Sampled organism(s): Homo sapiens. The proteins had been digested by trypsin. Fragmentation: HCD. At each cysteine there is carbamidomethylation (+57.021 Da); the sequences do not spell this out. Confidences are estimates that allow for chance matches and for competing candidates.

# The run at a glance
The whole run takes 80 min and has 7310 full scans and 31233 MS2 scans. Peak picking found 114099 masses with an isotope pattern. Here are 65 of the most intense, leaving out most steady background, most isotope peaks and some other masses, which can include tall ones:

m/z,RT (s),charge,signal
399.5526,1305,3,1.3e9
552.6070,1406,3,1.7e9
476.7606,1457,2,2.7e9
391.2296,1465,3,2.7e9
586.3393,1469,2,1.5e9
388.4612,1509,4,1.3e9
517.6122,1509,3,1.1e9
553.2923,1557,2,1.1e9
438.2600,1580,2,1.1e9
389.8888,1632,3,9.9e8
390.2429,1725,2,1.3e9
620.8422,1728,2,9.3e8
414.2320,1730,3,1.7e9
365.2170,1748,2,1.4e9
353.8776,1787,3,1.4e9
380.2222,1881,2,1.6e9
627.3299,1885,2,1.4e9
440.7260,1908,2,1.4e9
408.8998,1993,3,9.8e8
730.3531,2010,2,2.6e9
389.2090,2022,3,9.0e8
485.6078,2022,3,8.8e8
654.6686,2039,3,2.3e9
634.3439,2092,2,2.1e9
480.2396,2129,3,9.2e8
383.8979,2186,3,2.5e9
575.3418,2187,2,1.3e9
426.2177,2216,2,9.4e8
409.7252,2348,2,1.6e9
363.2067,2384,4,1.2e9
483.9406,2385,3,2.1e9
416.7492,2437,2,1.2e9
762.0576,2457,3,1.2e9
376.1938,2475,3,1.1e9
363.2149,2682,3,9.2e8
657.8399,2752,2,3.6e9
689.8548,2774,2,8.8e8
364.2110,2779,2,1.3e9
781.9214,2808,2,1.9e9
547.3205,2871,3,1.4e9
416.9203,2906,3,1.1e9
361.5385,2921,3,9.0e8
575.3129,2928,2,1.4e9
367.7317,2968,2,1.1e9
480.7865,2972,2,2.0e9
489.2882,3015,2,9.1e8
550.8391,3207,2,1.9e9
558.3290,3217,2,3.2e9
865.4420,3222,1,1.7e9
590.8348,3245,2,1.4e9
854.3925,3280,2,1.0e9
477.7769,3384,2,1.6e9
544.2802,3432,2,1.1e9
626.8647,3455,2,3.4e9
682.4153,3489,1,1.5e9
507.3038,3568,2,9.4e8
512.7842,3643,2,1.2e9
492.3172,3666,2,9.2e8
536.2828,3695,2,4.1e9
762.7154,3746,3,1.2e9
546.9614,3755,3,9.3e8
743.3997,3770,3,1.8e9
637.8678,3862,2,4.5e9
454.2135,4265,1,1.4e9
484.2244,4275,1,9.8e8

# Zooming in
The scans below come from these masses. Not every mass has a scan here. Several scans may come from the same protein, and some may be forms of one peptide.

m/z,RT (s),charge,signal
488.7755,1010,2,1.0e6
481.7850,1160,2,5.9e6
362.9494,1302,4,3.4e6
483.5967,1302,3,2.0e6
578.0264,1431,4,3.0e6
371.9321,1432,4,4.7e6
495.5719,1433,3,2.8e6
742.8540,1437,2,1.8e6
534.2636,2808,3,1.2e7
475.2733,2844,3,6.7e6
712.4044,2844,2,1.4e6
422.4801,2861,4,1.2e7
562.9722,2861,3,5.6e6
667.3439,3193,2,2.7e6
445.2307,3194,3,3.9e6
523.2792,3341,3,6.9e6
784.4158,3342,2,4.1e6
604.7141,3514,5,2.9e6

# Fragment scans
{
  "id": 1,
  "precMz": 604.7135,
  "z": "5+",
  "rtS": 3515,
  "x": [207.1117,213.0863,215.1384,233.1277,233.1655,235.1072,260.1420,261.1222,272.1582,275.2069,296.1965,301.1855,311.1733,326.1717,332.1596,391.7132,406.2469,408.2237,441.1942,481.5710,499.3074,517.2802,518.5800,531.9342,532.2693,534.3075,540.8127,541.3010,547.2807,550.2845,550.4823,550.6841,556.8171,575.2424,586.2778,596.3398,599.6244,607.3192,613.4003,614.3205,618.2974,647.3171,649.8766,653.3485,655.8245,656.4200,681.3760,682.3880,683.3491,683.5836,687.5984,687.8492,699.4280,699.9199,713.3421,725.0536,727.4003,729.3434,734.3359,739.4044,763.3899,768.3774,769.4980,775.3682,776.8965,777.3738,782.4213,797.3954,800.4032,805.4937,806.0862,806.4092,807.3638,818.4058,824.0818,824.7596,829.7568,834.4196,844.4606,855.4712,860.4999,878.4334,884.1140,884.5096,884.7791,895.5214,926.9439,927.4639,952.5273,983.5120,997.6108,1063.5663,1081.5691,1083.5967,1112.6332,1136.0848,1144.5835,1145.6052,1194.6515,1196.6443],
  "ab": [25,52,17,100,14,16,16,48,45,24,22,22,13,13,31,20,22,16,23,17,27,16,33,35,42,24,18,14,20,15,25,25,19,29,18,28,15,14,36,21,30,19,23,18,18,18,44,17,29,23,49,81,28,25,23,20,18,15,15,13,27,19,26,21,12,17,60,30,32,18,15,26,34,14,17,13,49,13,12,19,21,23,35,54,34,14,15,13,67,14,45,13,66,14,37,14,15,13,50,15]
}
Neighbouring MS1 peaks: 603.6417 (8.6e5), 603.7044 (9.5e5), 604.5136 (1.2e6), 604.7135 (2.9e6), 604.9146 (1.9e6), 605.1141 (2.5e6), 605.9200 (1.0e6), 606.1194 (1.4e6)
Sequences that fit:
1. SLAPYAQDTQEKLNHQLEGLTFQMKK selected as M+1 | very strong, 98%
Source protein: Apolipoprotein A-IV (APOA4, P06727)
Fragment assignments: {"275.2069": "y2", "406.2469": "y3", "534.3075": "y4", "681.3760": "y5", "782.4213": "y6", "391.7132": "y6 2+", "952.5273": "y8", "1081.5691": "y9", "1194.6515": "y10", "725.0536": "y18 3+", "1144.5835": "y19 2+", "763.3899": "y19 3+", "806.0862": "y20 3+", "829.7568": "y21 3+", "884.1140": "y22 3+", "550.2845": "y23 5+", "272.1582": "b3", "532.2693": "b5", "517.2802": "y4-NH3", "1063.5663": "y9-H2O", "653.3485": "y11-NH3 2+", "1136.0848": "y19-NH3 2+", "332.1596": "APY internal", "575.2424": "PYAQD internal", "550.4823": "y23 5+ 13C", "550.6841": "y23 5+ 13C2"}

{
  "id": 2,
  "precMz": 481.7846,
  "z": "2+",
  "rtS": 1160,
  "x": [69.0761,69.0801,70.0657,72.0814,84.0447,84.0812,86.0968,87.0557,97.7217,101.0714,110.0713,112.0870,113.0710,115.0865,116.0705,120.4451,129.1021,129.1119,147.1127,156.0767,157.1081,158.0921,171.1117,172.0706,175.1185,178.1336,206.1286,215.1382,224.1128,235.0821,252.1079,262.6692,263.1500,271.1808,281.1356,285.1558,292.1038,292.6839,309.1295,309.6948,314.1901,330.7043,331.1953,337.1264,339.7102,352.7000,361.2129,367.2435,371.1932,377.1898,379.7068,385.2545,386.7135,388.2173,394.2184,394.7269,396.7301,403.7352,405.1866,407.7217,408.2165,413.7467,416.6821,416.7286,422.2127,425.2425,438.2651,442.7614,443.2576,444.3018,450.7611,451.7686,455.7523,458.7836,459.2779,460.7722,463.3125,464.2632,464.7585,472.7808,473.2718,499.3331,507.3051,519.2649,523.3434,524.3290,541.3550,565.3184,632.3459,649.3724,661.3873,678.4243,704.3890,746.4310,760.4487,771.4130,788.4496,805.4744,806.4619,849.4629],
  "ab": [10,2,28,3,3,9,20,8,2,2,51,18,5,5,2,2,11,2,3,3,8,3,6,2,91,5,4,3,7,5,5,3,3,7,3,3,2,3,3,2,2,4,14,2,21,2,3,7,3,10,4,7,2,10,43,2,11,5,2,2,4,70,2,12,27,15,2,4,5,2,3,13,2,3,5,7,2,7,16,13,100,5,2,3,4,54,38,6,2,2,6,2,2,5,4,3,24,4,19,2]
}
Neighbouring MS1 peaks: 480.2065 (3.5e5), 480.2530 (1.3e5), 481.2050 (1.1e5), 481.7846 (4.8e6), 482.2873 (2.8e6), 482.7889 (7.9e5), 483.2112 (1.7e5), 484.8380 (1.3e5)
Sequences that fit:
1. LGNHPIRR | very strong, 99%
Source protein: Complement C1r subcomponent (C1R, P00736)
Fragment assignments: {"175.1185": "y1", "444.3018": "y3", "541.3550": "y4", "271.1808": "y4 2+", "339.7102": "y5 2+", "396.7301": "y6 2+", "425.2425": "y7 2+", "171.1117": "b2", "285.1558": "b3", "422.2127": "b4", "519.2649": "b5", "632.3459": "b6", "788.4496": "b7", "394.7269": "b7 2+", "157.1081": "y1-H2O", "158.0921": "y1-NH3", "314.1901": "y2-NH3", "523.3434": "y4-H2O", "524.3290": "y4-NH3", "262.6692": "y4-NH3 2+", "661.3873": "y5-NH3", "331.1953": "y5-NH3 2+", "388.2173": "y6-NH3 2+", "416.7286": "y7-NH3 2+", "405.1866": "b4-NH3", "394.2184": "a4", "472.7808": "precursor-H2O 2+", "473.2718": "precursor-NH3 2+", "172.0706": "GN internal", "224.1128": "NH-CO internal", "252.1079": "NH internal", "309.1295": "GNH internal", "367.2435": "PIR internal", "70.0657": "imm. P", "86.0968": "imm. L/I", "87.0557": "imm. N", "110.0713": "imm. H", "112.0870": "imm. R-NH3", "129.1119": "imm. R"}

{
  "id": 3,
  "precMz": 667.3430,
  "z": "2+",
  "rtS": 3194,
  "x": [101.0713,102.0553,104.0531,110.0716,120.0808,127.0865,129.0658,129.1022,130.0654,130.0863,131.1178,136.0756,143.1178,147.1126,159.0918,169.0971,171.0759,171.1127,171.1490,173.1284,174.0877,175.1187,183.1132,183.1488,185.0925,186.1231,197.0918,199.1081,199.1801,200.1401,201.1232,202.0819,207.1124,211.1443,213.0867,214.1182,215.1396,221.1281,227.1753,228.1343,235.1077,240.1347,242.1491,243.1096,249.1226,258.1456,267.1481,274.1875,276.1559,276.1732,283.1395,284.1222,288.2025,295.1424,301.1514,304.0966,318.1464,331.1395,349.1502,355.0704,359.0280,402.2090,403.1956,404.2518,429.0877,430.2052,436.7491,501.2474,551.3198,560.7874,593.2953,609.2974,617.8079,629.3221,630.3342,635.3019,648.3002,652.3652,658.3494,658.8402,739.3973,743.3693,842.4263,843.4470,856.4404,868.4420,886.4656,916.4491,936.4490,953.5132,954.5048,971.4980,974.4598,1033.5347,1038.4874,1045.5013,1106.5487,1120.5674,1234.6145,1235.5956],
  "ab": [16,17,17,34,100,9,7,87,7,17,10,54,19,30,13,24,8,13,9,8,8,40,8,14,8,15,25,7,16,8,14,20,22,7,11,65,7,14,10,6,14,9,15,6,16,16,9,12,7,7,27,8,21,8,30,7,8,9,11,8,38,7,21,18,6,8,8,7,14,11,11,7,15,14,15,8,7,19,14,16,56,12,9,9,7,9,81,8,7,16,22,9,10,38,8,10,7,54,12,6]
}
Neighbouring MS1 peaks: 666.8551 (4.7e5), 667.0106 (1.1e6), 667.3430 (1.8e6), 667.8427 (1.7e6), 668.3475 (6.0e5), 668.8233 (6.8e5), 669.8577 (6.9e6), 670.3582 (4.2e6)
Sequences that fit:
1. VNSFFSTFKEK | very strong, 99%
Source protein: Apolipoprotein A-IV (APOA4, P06727)
Fragment assignments: {"147.1126": "y1", "276.1559": "y2", "404.2518": "y3", "551.3198": "y4", "652.3652": "y5", "739.3973": "y6", "886.4656": "y7", "1033.5347": "y8", "1120.5674": "y9", "560.7874": "y9 2+", "1234.6145": "y10", "617.8079": "y10 2+", "214.1182": "b2", "301.1514": "b3", "129.1022": "y1-H2O", "130.0863": "y1-NH3", "258.1456": "y2-H2O", "609.2974": "y10-NH3 2+", "197.0918": "b2-NH3", "283.1395": "b3-H2O", "284.1222": "b3-NH3", "430.2052": "b4-H2O", "186.1231": "a2", "174.0877": "NS-CO internal", "202.0819": "NS internal", "207.1124": "SF-CO internal", "221.1281": "TF-CO internal", "235.1077": "SF internal", "249.1226": "TF internal", "267.1481": "FF-CO internal", "276.1732": "FK internal", "295.1424": "FF internal", "331.1395": "NSF-H2O internal", "349.1502": "NSF internal", "102.0553": "imm. E", "120.0808": "imm. F"}

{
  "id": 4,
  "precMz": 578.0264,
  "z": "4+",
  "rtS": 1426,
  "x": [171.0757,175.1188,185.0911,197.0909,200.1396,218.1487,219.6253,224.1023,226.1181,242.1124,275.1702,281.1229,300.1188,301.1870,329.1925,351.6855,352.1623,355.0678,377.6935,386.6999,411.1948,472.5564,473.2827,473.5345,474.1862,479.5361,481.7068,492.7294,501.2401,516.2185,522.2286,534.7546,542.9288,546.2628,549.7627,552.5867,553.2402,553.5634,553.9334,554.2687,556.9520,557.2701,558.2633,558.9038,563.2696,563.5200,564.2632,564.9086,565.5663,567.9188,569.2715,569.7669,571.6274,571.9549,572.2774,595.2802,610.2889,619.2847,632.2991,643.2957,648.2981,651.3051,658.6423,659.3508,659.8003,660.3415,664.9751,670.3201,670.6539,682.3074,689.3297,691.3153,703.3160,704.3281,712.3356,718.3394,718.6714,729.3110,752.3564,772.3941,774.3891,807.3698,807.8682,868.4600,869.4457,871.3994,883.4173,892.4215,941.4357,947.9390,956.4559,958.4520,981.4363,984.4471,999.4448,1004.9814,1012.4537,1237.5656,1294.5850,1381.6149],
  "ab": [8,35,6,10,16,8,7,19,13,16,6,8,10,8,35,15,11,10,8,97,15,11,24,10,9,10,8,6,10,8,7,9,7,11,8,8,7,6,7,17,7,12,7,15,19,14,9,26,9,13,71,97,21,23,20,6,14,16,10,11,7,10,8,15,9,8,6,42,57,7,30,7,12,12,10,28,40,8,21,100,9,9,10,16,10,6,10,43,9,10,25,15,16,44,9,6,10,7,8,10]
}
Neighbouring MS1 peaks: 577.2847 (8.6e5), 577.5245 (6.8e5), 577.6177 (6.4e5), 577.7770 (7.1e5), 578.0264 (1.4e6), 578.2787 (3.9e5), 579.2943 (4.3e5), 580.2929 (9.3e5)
Sequences that fit: no peptide assigned

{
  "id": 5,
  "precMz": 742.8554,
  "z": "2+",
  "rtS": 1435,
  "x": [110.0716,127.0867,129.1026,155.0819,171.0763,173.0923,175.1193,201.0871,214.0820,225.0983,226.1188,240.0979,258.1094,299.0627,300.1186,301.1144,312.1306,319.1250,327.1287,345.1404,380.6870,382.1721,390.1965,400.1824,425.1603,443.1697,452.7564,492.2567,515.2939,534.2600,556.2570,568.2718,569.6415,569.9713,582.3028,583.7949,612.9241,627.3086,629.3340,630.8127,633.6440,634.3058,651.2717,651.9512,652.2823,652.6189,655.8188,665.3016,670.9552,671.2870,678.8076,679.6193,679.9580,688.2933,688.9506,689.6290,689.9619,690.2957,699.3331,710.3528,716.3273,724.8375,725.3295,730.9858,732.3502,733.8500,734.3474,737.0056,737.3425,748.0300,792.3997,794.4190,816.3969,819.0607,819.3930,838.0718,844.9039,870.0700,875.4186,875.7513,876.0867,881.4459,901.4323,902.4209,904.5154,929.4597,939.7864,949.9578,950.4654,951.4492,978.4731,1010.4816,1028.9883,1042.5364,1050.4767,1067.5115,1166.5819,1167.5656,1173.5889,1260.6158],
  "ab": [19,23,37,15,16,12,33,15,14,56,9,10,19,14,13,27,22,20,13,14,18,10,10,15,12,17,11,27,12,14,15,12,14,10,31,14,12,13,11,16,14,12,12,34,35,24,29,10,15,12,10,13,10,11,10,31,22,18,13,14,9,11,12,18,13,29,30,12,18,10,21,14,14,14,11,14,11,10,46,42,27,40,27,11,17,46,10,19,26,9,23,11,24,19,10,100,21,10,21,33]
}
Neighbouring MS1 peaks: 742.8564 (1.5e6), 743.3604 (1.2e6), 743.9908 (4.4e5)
Sequences that fit:
1. SHSMIHYNPRDK | very strong, 99%
Source protein: Olfactomedin-like protein 1 (OLFML1, Q6UWY5)
Fragment assignments: {"515.2939": "y4", "629.3340": "y5", "792.3997": "y6", "929.4597": "y7", "1042.5364": "y8", "1173.5889": "y9", "1260.6158": "y10", "630.8127": "y10 2+", "699.3331": "y11 2+", "225.0983": "b2", "312.1306": "b3", "443.1697": "b4", "556.2570": "b5", "129.1026": "y1-H2O", "425.1603": "b4-H2O", "733.8500": "precursor-H2O 2+", "734.3474": "precursor-NH3 2+", "110.0716": "imm. H"}

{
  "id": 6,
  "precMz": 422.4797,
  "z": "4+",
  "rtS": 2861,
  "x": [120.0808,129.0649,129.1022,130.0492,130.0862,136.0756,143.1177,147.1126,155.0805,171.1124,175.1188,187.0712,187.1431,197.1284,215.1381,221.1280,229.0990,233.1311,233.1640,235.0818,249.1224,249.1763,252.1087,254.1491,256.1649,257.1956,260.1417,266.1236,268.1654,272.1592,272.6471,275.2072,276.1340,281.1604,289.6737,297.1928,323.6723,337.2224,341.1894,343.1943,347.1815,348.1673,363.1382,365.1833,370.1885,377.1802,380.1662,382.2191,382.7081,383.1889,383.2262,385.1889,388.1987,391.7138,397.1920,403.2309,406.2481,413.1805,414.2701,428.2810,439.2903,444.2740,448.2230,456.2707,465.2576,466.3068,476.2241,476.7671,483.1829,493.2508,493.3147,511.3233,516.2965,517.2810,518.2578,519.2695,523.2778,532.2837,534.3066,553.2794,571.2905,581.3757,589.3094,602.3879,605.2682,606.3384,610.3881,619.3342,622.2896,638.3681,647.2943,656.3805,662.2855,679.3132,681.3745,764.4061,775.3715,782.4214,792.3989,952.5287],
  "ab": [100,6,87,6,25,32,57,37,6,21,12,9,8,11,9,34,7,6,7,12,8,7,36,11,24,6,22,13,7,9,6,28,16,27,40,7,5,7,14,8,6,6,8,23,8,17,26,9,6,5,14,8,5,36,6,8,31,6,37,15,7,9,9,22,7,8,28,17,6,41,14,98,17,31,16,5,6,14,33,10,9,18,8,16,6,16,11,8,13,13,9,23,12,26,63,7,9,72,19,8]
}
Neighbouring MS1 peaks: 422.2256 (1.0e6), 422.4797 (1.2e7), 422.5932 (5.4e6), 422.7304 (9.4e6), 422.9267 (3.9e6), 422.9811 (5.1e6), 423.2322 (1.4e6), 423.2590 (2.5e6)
Sequences that fit:
1. LNHQLEGLTFQMKK | very strong, 99%
Source protein: Apolipoprotein A-IV (APOA4, P06727)
Fragment assignments: {"147.1126": "y1", "275.2072": "y2", "406.2481": "y3", "534.3066": "y4", "681.3745": "y5", "341.1894": "y5 2+", "782.4214": "y6", "391.7138": "y6 2+", "952.5287": "y8", "476.7671": "y8 2+", "493.2508": "b4", "606.3384": "b5", "792.3989": "b7", "129.1022": "y1-H2O", "130.0862": "y1-NH3", "257.1956": "y2-H2O", "516.2965": "y4-H2O", "517.2810": "y4-NH3", "764.4061": "y6-H2O", "382.7081": "y6-H2O 2+", "532.2837": "y9-H2O 2+", "347.1815": "b3-H2O", "348.1673": "b3-NH3", "476.2241": "b4-NH3", "589.3094": "b5-NH3", "775.3715": "b7-NH3", "465.2576": "a4", "254.1491": "GLT-H2O internal", "272.1592": "GLT internal", "377.1802": "TFQ internal", "380.1662": "NHQ internal", "388.1987": "QMK internal", "120.0808": "imm. F"}
Probable co-eluting peptide: LKSVPMVPPGIK [z=3] - y4 414.2701, y5 511.3233, y6 610.3881, b6 656.3805

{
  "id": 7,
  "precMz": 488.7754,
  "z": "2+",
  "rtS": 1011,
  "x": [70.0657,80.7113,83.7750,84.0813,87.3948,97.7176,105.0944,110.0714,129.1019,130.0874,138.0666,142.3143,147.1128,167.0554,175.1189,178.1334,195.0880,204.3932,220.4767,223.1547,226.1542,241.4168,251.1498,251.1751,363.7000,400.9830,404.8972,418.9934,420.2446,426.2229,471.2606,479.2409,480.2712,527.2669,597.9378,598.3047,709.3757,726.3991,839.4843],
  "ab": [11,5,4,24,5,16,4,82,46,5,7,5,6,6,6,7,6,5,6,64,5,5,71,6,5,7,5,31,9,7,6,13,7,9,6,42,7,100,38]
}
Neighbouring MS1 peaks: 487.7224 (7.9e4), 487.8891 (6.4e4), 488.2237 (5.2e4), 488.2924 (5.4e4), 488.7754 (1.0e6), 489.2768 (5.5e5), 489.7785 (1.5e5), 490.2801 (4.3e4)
Sequences that fit:
1. HLKATHGGR | very strong, 99%
Source protein: Adenine phosphoribosyltransferase (APRT, P07741)
Fragment assignments: {"175.1189": "y1", "426.2229": "y4", "527.2669": "y5", "598.3047": "y6", "726.3991": "y7", "363.7000": "y7 2+", "839.4843": "y8", "420.2446": "y8 2+", "251.1498": "b2", "709.3757": "y7-NH3", "223.1547": "a2", "195.0880": "HG internal", "84.0813": "imm. K-NH3", "110.0714": "imm. H"}

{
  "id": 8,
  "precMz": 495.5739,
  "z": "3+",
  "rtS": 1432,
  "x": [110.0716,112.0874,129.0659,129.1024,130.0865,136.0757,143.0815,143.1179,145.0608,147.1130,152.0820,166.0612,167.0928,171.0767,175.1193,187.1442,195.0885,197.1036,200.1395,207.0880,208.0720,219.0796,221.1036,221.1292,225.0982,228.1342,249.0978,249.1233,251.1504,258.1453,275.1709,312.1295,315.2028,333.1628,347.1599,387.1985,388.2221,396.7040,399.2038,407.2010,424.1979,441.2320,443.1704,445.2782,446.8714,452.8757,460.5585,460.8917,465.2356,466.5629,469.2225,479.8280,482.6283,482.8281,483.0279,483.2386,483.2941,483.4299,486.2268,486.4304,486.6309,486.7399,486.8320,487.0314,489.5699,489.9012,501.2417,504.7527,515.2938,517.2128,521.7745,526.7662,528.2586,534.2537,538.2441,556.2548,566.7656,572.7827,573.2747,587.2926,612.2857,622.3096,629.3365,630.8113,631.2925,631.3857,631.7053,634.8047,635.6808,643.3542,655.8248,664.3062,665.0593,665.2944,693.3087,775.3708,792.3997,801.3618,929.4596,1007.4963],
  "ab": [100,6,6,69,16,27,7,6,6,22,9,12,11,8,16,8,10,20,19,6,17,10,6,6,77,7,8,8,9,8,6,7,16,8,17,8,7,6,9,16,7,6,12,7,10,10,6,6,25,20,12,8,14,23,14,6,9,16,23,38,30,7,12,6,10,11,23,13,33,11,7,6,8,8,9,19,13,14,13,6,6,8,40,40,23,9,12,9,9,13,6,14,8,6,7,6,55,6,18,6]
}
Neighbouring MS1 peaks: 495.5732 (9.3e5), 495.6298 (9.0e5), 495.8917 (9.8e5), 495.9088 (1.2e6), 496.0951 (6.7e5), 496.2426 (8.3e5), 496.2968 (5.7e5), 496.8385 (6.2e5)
Same neutral mass as scan 5, at another charge and at about the same time. The peaks in common include scan 5's b3, b4, b5, y4, y5, y6, y7 and y10 2+.
Sequences that fit:
1. SHSMIHYNPRDK | very strong, 99%
Source protein: Olfactomedin-like protein 1 (OLFML1, Q6UWY5)
Fragment assignments: {"147.1130": "y1", "515.2938": "y4", "629.3365": "y5", "792.3997": "y6", "396.7040": "y6 2+", "929.4596": "y7", "465.2356": "y7 2+", "521.7745": "y8 2+", "587.2926": "y9 2+", "630.8113": "y10 2+", "466.5629": "y11 3+", "225.0982": "b2", "312.1295": "b3", "443.1704": "b4", "556.2548": "b5", "693.3087": "b6", "347.1599": "b6 2+", "612.2857": "b10 2+", "129.1024": "y1-H2O", "130.0865": "y1-NH3", "775.3708": "y6-NH3", "207.0880": "b2-H2O", "538.2441": "b5-H2O", "197.1036": "a2", "528.2586": "a5", "489.5699": "precursor-H2O 3+", "489.9012": "precursor-NH3 3+", "219.0796": "SM internal", "251.1504": "IH internal", "469.2225": "HSMI internal", "110.0716": "imm. H", "112.0874": "imm. R-NH3", "136.0757": "imm. Y"}

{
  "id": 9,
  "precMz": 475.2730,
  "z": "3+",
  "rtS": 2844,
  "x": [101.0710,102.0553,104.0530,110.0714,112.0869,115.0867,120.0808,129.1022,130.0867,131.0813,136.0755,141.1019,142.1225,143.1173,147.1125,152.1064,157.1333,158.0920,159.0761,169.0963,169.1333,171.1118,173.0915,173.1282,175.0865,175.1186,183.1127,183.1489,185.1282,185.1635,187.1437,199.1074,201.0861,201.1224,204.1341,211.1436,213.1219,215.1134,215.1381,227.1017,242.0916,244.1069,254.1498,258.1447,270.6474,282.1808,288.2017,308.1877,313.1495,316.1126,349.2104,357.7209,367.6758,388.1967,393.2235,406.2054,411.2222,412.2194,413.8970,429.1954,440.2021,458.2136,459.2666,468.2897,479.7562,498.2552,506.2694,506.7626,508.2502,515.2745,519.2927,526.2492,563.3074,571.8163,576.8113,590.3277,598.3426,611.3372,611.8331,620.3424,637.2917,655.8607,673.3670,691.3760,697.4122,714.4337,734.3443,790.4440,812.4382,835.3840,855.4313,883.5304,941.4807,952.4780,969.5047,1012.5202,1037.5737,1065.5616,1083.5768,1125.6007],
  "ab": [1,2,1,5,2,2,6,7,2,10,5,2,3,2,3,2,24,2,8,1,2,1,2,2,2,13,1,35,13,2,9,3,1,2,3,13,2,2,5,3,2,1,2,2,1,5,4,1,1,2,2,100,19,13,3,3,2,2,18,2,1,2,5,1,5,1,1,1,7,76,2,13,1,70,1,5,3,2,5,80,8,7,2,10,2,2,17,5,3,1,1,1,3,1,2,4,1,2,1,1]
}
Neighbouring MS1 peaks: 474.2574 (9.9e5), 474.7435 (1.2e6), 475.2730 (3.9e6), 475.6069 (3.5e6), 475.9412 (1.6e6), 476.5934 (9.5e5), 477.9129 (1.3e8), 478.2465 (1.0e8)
Sequences that fit:
1. LAPLAEDVRGNLR | very strong, 99%
Source protein: Apolipoprotein A-IV (APOA4, P06727)
Fragment assignments: {"175.1186": "y1", "288.2017": "y2", "459.2666": "y4", "308.1877": "y5 2+", "714.4337": "y6", "357.7209": "y6 2+", "479.7562": "y8 2+", "515.2745": "y9 2+", "571.8163": "y10 2+", "620.3424": "y11 2+", "413.8970": "y11 3+", "655.8607": "y12 2+", "185.1282": "b2", "282.1808": "b3", "158.0920": "y1-NH3", "598.3426": "y5-NH3", "697.4122": "y6-NH3", "349.2104": "y6-NH3 2+", "812.4382": "y7-NH3", "941.4807": "y8-NH3", "1012.5202": "y9-NH3", "506.2694": "y9-H2O 2+", "506.7626": "y9-NH3 2+", "1125.6007": "y10-NH3", "563.3074": "y10-NH3 2+", "611.3372": "y11-H2O 2+", "611.8331": "y11-NH3 2+", "157.1333": "a2", "141.1019": "AP-CO internal", "169.0963": "AP internal", "173.0915": "AE-CO internal", "183.1489": "PL-CO internal", "201.0861": "AE internal", "211.1436": "PL internal", "316.1126": "AED internal", "411.2222": "PLAE internal", "429.1954": "LAED internal", "526.2492": "PLAED internal", "102.0553": "imm. E", "112.0869": "imm. R-NH3"}

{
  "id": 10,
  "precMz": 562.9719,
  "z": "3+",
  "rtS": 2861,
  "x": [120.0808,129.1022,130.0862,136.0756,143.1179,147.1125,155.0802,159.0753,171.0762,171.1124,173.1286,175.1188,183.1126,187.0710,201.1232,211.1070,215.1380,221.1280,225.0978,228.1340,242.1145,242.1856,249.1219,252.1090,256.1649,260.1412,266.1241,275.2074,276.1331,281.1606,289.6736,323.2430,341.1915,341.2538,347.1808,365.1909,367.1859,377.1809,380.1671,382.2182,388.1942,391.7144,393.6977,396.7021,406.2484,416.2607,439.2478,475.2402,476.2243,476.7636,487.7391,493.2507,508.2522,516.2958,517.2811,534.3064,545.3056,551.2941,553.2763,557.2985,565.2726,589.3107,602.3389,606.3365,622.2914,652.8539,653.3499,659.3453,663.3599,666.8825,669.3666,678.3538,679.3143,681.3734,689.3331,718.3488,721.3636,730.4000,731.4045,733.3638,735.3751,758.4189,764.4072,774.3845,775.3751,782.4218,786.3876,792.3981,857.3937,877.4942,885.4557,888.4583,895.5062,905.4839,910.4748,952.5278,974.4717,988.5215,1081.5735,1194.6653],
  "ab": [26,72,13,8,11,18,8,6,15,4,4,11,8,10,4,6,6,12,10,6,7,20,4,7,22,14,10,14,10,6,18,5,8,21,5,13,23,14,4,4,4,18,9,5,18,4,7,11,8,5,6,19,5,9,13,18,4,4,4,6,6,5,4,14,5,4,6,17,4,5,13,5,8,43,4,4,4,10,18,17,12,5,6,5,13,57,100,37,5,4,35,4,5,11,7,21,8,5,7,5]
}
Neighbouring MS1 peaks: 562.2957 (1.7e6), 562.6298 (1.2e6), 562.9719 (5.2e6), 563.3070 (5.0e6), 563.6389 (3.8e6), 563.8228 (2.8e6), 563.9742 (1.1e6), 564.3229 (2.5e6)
The same neutral mass as scan 6, at another charge and at about the same time. Recurring here: scan 6's y3, y4, y5, y5 2+, y6, y6 2+, y8 and y8 2+.
Sequences that fit:
1. LNHQLEGLTFQMKK | very strong, 99%
Source protein: Apolipoprotein A-IV (APOA4, P06727)
Fragment assignments: {"147.1125": "y1", "275.2074": "y2", "406.2484": "y3", "534.3064": "y4", "681.3734": "y5", "341.1915": "y5 2+", "782.4218": "y6", "391.7144": "y6 2+", "895.5062": "y7", "952.5278": "y8", "476.7636": "y8 2+", "1081.5735": "y9", "228.1340": "b2", "365.1909": "b3", "493.2507": "b4", "606.3365": "b5", "735.3751": "b6", "792.3981": "b7", "396.7021": "b7 2+", "905.4839": "b8", "129.1022": "y1-H2O", "130.0862": "y1-NH3", "516.2958": "y4-H2O", "517.2811": "y4-NH3", "764.4072": "y6-H2O", "877.4942": "y7-H2O", "439.2478": "y7-H2O 2+", "652.8539": "y11-H2O 2+", "653.3499": "y11-NH3 2+", "211.1070": "b2-NH3", "347.1808": "b3-H2O", "475.2402": "b4-H2O", "476.2243": "b4-NH3", "589.3107": "b5-NH3", "718.3488": "b6-NH3", "774.3845": "b7-H2O", "775.3751": "b7-NH3", "388.1942": "b7-NH3 2+", "888.4583": "b8-NH3", "988.5215": "b9-H2O", "557.2985": "precursor-NH3 3+", "143.1179": "GL-CO internal", "159.0753": "EG-CO internal", "171.1124": "GL internal", "187.0710": "EG internal", "215.1380": "LT internal", "221.1280": "TF-CO internal", "249.1219": "TF internal", "252.1090": "NH internal", "260.1412": "MK internal", "266.1241": "HQ internal", "276.1331": "FQ internal", "377.1809": "TFQ internal", "380.1671": "NHQ internal", "508.2522": "HQLE internal", "120.0808": "imm. F"}
Probable co-eluting peptide: IKVPVDWNR [z=2] - y1 175.1188, b2 242.1856, b3 341.2538, y5 689.3331, y6 786.3876, y7 885.4557

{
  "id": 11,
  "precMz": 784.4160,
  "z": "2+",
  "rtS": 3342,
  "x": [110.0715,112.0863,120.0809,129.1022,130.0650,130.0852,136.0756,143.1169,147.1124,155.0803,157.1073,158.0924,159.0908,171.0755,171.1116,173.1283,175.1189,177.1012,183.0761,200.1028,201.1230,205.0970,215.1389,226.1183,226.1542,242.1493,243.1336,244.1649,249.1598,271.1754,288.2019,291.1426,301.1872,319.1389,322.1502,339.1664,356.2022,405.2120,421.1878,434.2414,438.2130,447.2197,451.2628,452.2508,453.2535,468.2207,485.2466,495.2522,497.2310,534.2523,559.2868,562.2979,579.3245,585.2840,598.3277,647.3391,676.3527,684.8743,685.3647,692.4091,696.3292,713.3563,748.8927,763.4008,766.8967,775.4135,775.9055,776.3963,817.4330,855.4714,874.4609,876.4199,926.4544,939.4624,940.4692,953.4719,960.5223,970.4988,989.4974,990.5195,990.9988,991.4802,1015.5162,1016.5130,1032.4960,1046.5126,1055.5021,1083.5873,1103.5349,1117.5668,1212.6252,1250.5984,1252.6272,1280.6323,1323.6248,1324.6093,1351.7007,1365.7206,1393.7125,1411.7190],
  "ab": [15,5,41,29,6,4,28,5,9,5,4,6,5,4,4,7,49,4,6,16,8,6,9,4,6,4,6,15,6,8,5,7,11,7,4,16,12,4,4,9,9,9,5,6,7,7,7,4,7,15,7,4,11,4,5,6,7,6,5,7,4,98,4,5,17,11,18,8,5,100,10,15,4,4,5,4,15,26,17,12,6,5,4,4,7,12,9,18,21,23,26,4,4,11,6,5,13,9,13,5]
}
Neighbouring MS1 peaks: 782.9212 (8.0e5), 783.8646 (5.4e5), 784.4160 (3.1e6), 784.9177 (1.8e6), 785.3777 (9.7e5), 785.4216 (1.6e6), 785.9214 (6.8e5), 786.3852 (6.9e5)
Sequences that fit:
1. AQREIDYIQYLR | very strong, 99%
Source protein: Olfactomedin-like protein 1 (OLFML1, Q6UWY5)
Fragment assignments: {"175.1189": "y1", "288.2019": "y2", "451.2628": "y3", "579.3245": "y4", "692.4091": "y5", "855.4714": "y6", "970.4988": "y7", "1083.5873": "y8", "1212.6252": "y9", "684.8743": "y10 2+", "748.8927": "y11 2+", "200.1028": "b2", "356.2022": "b3", "485.2466": "b4", "598.3277": "b5", "713.3563": "b6", "876.4199": "b7", "989.4974": "b8", "495.2522": "b8 2+", "1117.5668": "b9", "559.2868": "b9 2+", "1280.6323": "b10", "1393.7125": "b11", "157.1073": "y1-H2O", "158.0924": "y1-NH3", "271.1754": "y2-NH3", "434.2414": "y3-NH3", "562.2979": "y4-NH3", "953.4719": "y7-NH3", "1351.7007": "y10-NH3", "676.3527": "y10-NH3 2+", "183.0761": "b2-NH3", "468.2207": "b4-NH3", "696.3292": "b6-NH3", "685.3647": "a6", "1252.6272": "a10", "1365.7206": "a11", "775.4135": "precursor-H2O 2+", "775.9055": "precursor-NH3 2+", "215.1389": "EI-CO internal", "242.1493": "IQ internal", "243.1336": "EI internal", "405.2120": "YIQ internal", "112.0863": "imm. R-NH3", "136.0756": "imm. Y"}

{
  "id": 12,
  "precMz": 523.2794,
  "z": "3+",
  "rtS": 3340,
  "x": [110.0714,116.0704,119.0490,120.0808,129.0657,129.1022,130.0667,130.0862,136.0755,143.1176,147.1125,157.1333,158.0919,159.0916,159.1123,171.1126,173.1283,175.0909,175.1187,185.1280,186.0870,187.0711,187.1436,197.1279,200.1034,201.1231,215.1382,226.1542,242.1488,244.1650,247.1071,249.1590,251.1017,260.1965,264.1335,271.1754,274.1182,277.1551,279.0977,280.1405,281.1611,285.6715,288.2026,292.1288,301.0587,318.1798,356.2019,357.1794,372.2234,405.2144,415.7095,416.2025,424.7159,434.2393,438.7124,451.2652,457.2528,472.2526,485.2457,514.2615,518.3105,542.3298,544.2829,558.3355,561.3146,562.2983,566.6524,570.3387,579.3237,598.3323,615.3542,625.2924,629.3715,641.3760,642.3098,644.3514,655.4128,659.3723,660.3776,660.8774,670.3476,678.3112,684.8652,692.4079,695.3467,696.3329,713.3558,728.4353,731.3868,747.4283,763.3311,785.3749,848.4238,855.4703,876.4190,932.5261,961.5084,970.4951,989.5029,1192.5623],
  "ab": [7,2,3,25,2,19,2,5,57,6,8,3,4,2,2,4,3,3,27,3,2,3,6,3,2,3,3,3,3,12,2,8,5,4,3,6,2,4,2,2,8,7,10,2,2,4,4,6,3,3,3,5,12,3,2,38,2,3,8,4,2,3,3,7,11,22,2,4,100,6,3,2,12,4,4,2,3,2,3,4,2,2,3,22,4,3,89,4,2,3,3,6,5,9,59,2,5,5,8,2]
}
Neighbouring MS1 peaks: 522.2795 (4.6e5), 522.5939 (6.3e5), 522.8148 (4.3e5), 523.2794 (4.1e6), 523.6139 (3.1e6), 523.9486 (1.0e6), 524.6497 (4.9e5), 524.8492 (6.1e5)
Same neutral mass as scan 11, in a different charge state and at about the same time. Recurring here: scan 11's y1, y2, y3, y4, y5, y6, y7 and y10 2+.
Sequences that fit:
1. AQREIDYIQYLR | very strong, 99%
Source protein: Olfactomedin-like protein 1 (OLFML1, Q6UWY5)
Fragment assignments: {"175.1187": "y1", "288.2026": "y2", "451.2652": "y3", "579.3237": "y4", "692.4079": "y5", "855.4703": "y6", "970.4951": "y7", "684.8652": "y10 2+", "200.1034": "b2", "356.2019": "b3", "485.2457": "b4", "598.3323": "b5", "713.3558": "b6", "357.1794": "b6 2+", "876.4190": "b7", "438.7124": "b7 2+", "989.5029": "b8", "158.0919": "y1-NH3", "271.1754": "y2-NH3", "434.2393": "y3-NH3", "561.3146": "y4-H2O", "562.2983": "y4-NH3", "695.3467": "b6-H2O", "696.3329": "b6-NH3", "457.2528": "a4", "570.3387": "a5", "848.4238": "a7", "961.5084": "a8", "242.1488": "IQ internal", "249.1590": "YI-CO internal", "251.1017": "DY-CO internal", "264.1335": "QY-CO internal", "277.1551": "YI internal", "279.0977": "DY internal", "292.1288": "QY internal", "405.2144": "YIQ internal", "514.2615": "REID internal", "136.0755": "imm. Y"}

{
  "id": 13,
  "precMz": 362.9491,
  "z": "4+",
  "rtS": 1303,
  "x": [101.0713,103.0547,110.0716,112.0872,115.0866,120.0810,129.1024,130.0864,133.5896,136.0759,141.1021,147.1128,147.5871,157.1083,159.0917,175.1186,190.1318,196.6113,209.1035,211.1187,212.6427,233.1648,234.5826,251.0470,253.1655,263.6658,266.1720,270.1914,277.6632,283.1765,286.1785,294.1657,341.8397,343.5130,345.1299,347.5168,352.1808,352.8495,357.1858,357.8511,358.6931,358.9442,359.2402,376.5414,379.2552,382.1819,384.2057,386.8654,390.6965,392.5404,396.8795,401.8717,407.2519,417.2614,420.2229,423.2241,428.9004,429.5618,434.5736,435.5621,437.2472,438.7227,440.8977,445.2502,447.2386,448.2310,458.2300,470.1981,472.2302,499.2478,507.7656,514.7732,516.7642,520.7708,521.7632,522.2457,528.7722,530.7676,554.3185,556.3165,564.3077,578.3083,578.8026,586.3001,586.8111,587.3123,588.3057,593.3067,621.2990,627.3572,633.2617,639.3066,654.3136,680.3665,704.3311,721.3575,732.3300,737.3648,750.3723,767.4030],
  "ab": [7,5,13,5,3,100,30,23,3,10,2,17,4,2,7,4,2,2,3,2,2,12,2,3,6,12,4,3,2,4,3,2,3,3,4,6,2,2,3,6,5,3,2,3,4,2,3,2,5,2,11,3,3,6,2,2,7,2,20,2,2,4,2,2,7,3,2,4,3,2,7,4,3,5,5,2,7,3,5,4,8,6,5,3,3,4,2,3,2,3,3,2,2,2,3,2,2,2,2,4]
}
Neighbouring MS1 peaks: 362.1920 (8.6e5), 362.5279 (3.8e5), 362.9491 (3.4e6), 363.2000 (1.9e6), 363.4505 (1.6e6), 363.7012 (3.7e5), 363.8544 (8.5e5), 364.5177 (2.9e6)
Sequences that fit:
1. FIRHQSDRYVK | very strong, 99%
Source protein: Large ribosomal subunit protein eL32 (RPL32, P62910)
Fragment assignments: {"147.1128": "y1", "283.1765": "y4 2+", "680.3665": "y5", "767.4030": "y6", "384.2057": "y6 2+", "448.2310": "y7 2+", "516.7642": "y8 2+", "396.8795": "y9 3+", "434.5736": "y10 3+", "417.2614": "b3", "554.3185": "b4", "277.6632": "b4 2+", "520.7708": "b8 2+", "347.5168": "b8 3+", "401.8717": "b9 3+", "129.1024": "y1-H2O", "130.0864": "y1-NH3", "196.6113": "y3-NH3 2+", "750.3723": "y6-NH3", "586.3001": "y9-NH3 2+", "233.1648": "a2", "358.6931": "precursor-NH3 4+", "266.1720": "RH-CO internal", "270.1914": "IR internal", "294.1657": "RH internal", "407.2519": "IRH internal", "101.0713": "imm. Q", "110.0716": "imm. H", "112.0872": "imm. R-NH3", "120.0810": "imm. F", "136.0759": "imm. Y", "358.9442": "precursor-NH3 4+ 13C"}

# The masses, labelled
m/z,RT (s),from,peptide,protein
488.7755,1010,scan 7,HLKATHGGR,APRT
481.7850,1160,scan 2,LGNHPIRR,C1R
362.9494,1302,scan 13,FIRHQSDRYVK,RPL32
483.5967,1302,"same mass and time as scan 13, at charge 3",FIRHQSDRYVK,RPL32
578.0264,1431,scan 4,not assigned,-
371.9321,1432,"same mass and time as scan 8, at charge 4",SHSMIHYNPRDK,OLFML1
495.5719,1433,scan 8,SHSMIHYNPRDK,OLFML1
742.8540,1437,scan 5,SHSMIHYNPRDK,OLFML1
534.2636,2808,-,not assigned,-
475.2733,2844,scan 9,LAPLAEDVRGNLR,APOA4
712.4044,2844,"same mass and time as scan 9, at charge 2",LAPLAEDVRGNLR,APOA4
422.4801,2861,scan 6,LNHQLEGLTFQMKK,APOA4
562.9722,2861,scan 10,LNHQLEGLTFQMKK,APOA4
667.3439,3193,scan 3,VNSFFSTFKEK,APOA4
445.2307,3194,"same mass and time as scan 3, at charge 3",VNSFFSTFKEK,APOA4
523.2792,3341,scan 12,AQREIDYIQYLR,OLFML1
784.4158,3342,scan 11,AQREIDYIQYLR,OLFML1
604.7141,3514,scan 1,SLAPYAQDTQEKLNHQLEGLTFQMKK selected as M+1,APOA4

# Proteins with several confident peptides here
- Scans 1, 3, 6, 9 and 10: 4 peptides of Apolipoprotein A-IV (APOA4, P06727). These scans cover residues 222-247, 267-279 and 351-361 of its 396 residues.
- Scans 5, 8, 11 and 12: 2 peptides of Olfactomedin-like protein 1 (OLFML1, Q6UWY5). These scans cover residues 95-106 and 367-378 of its 402 residues.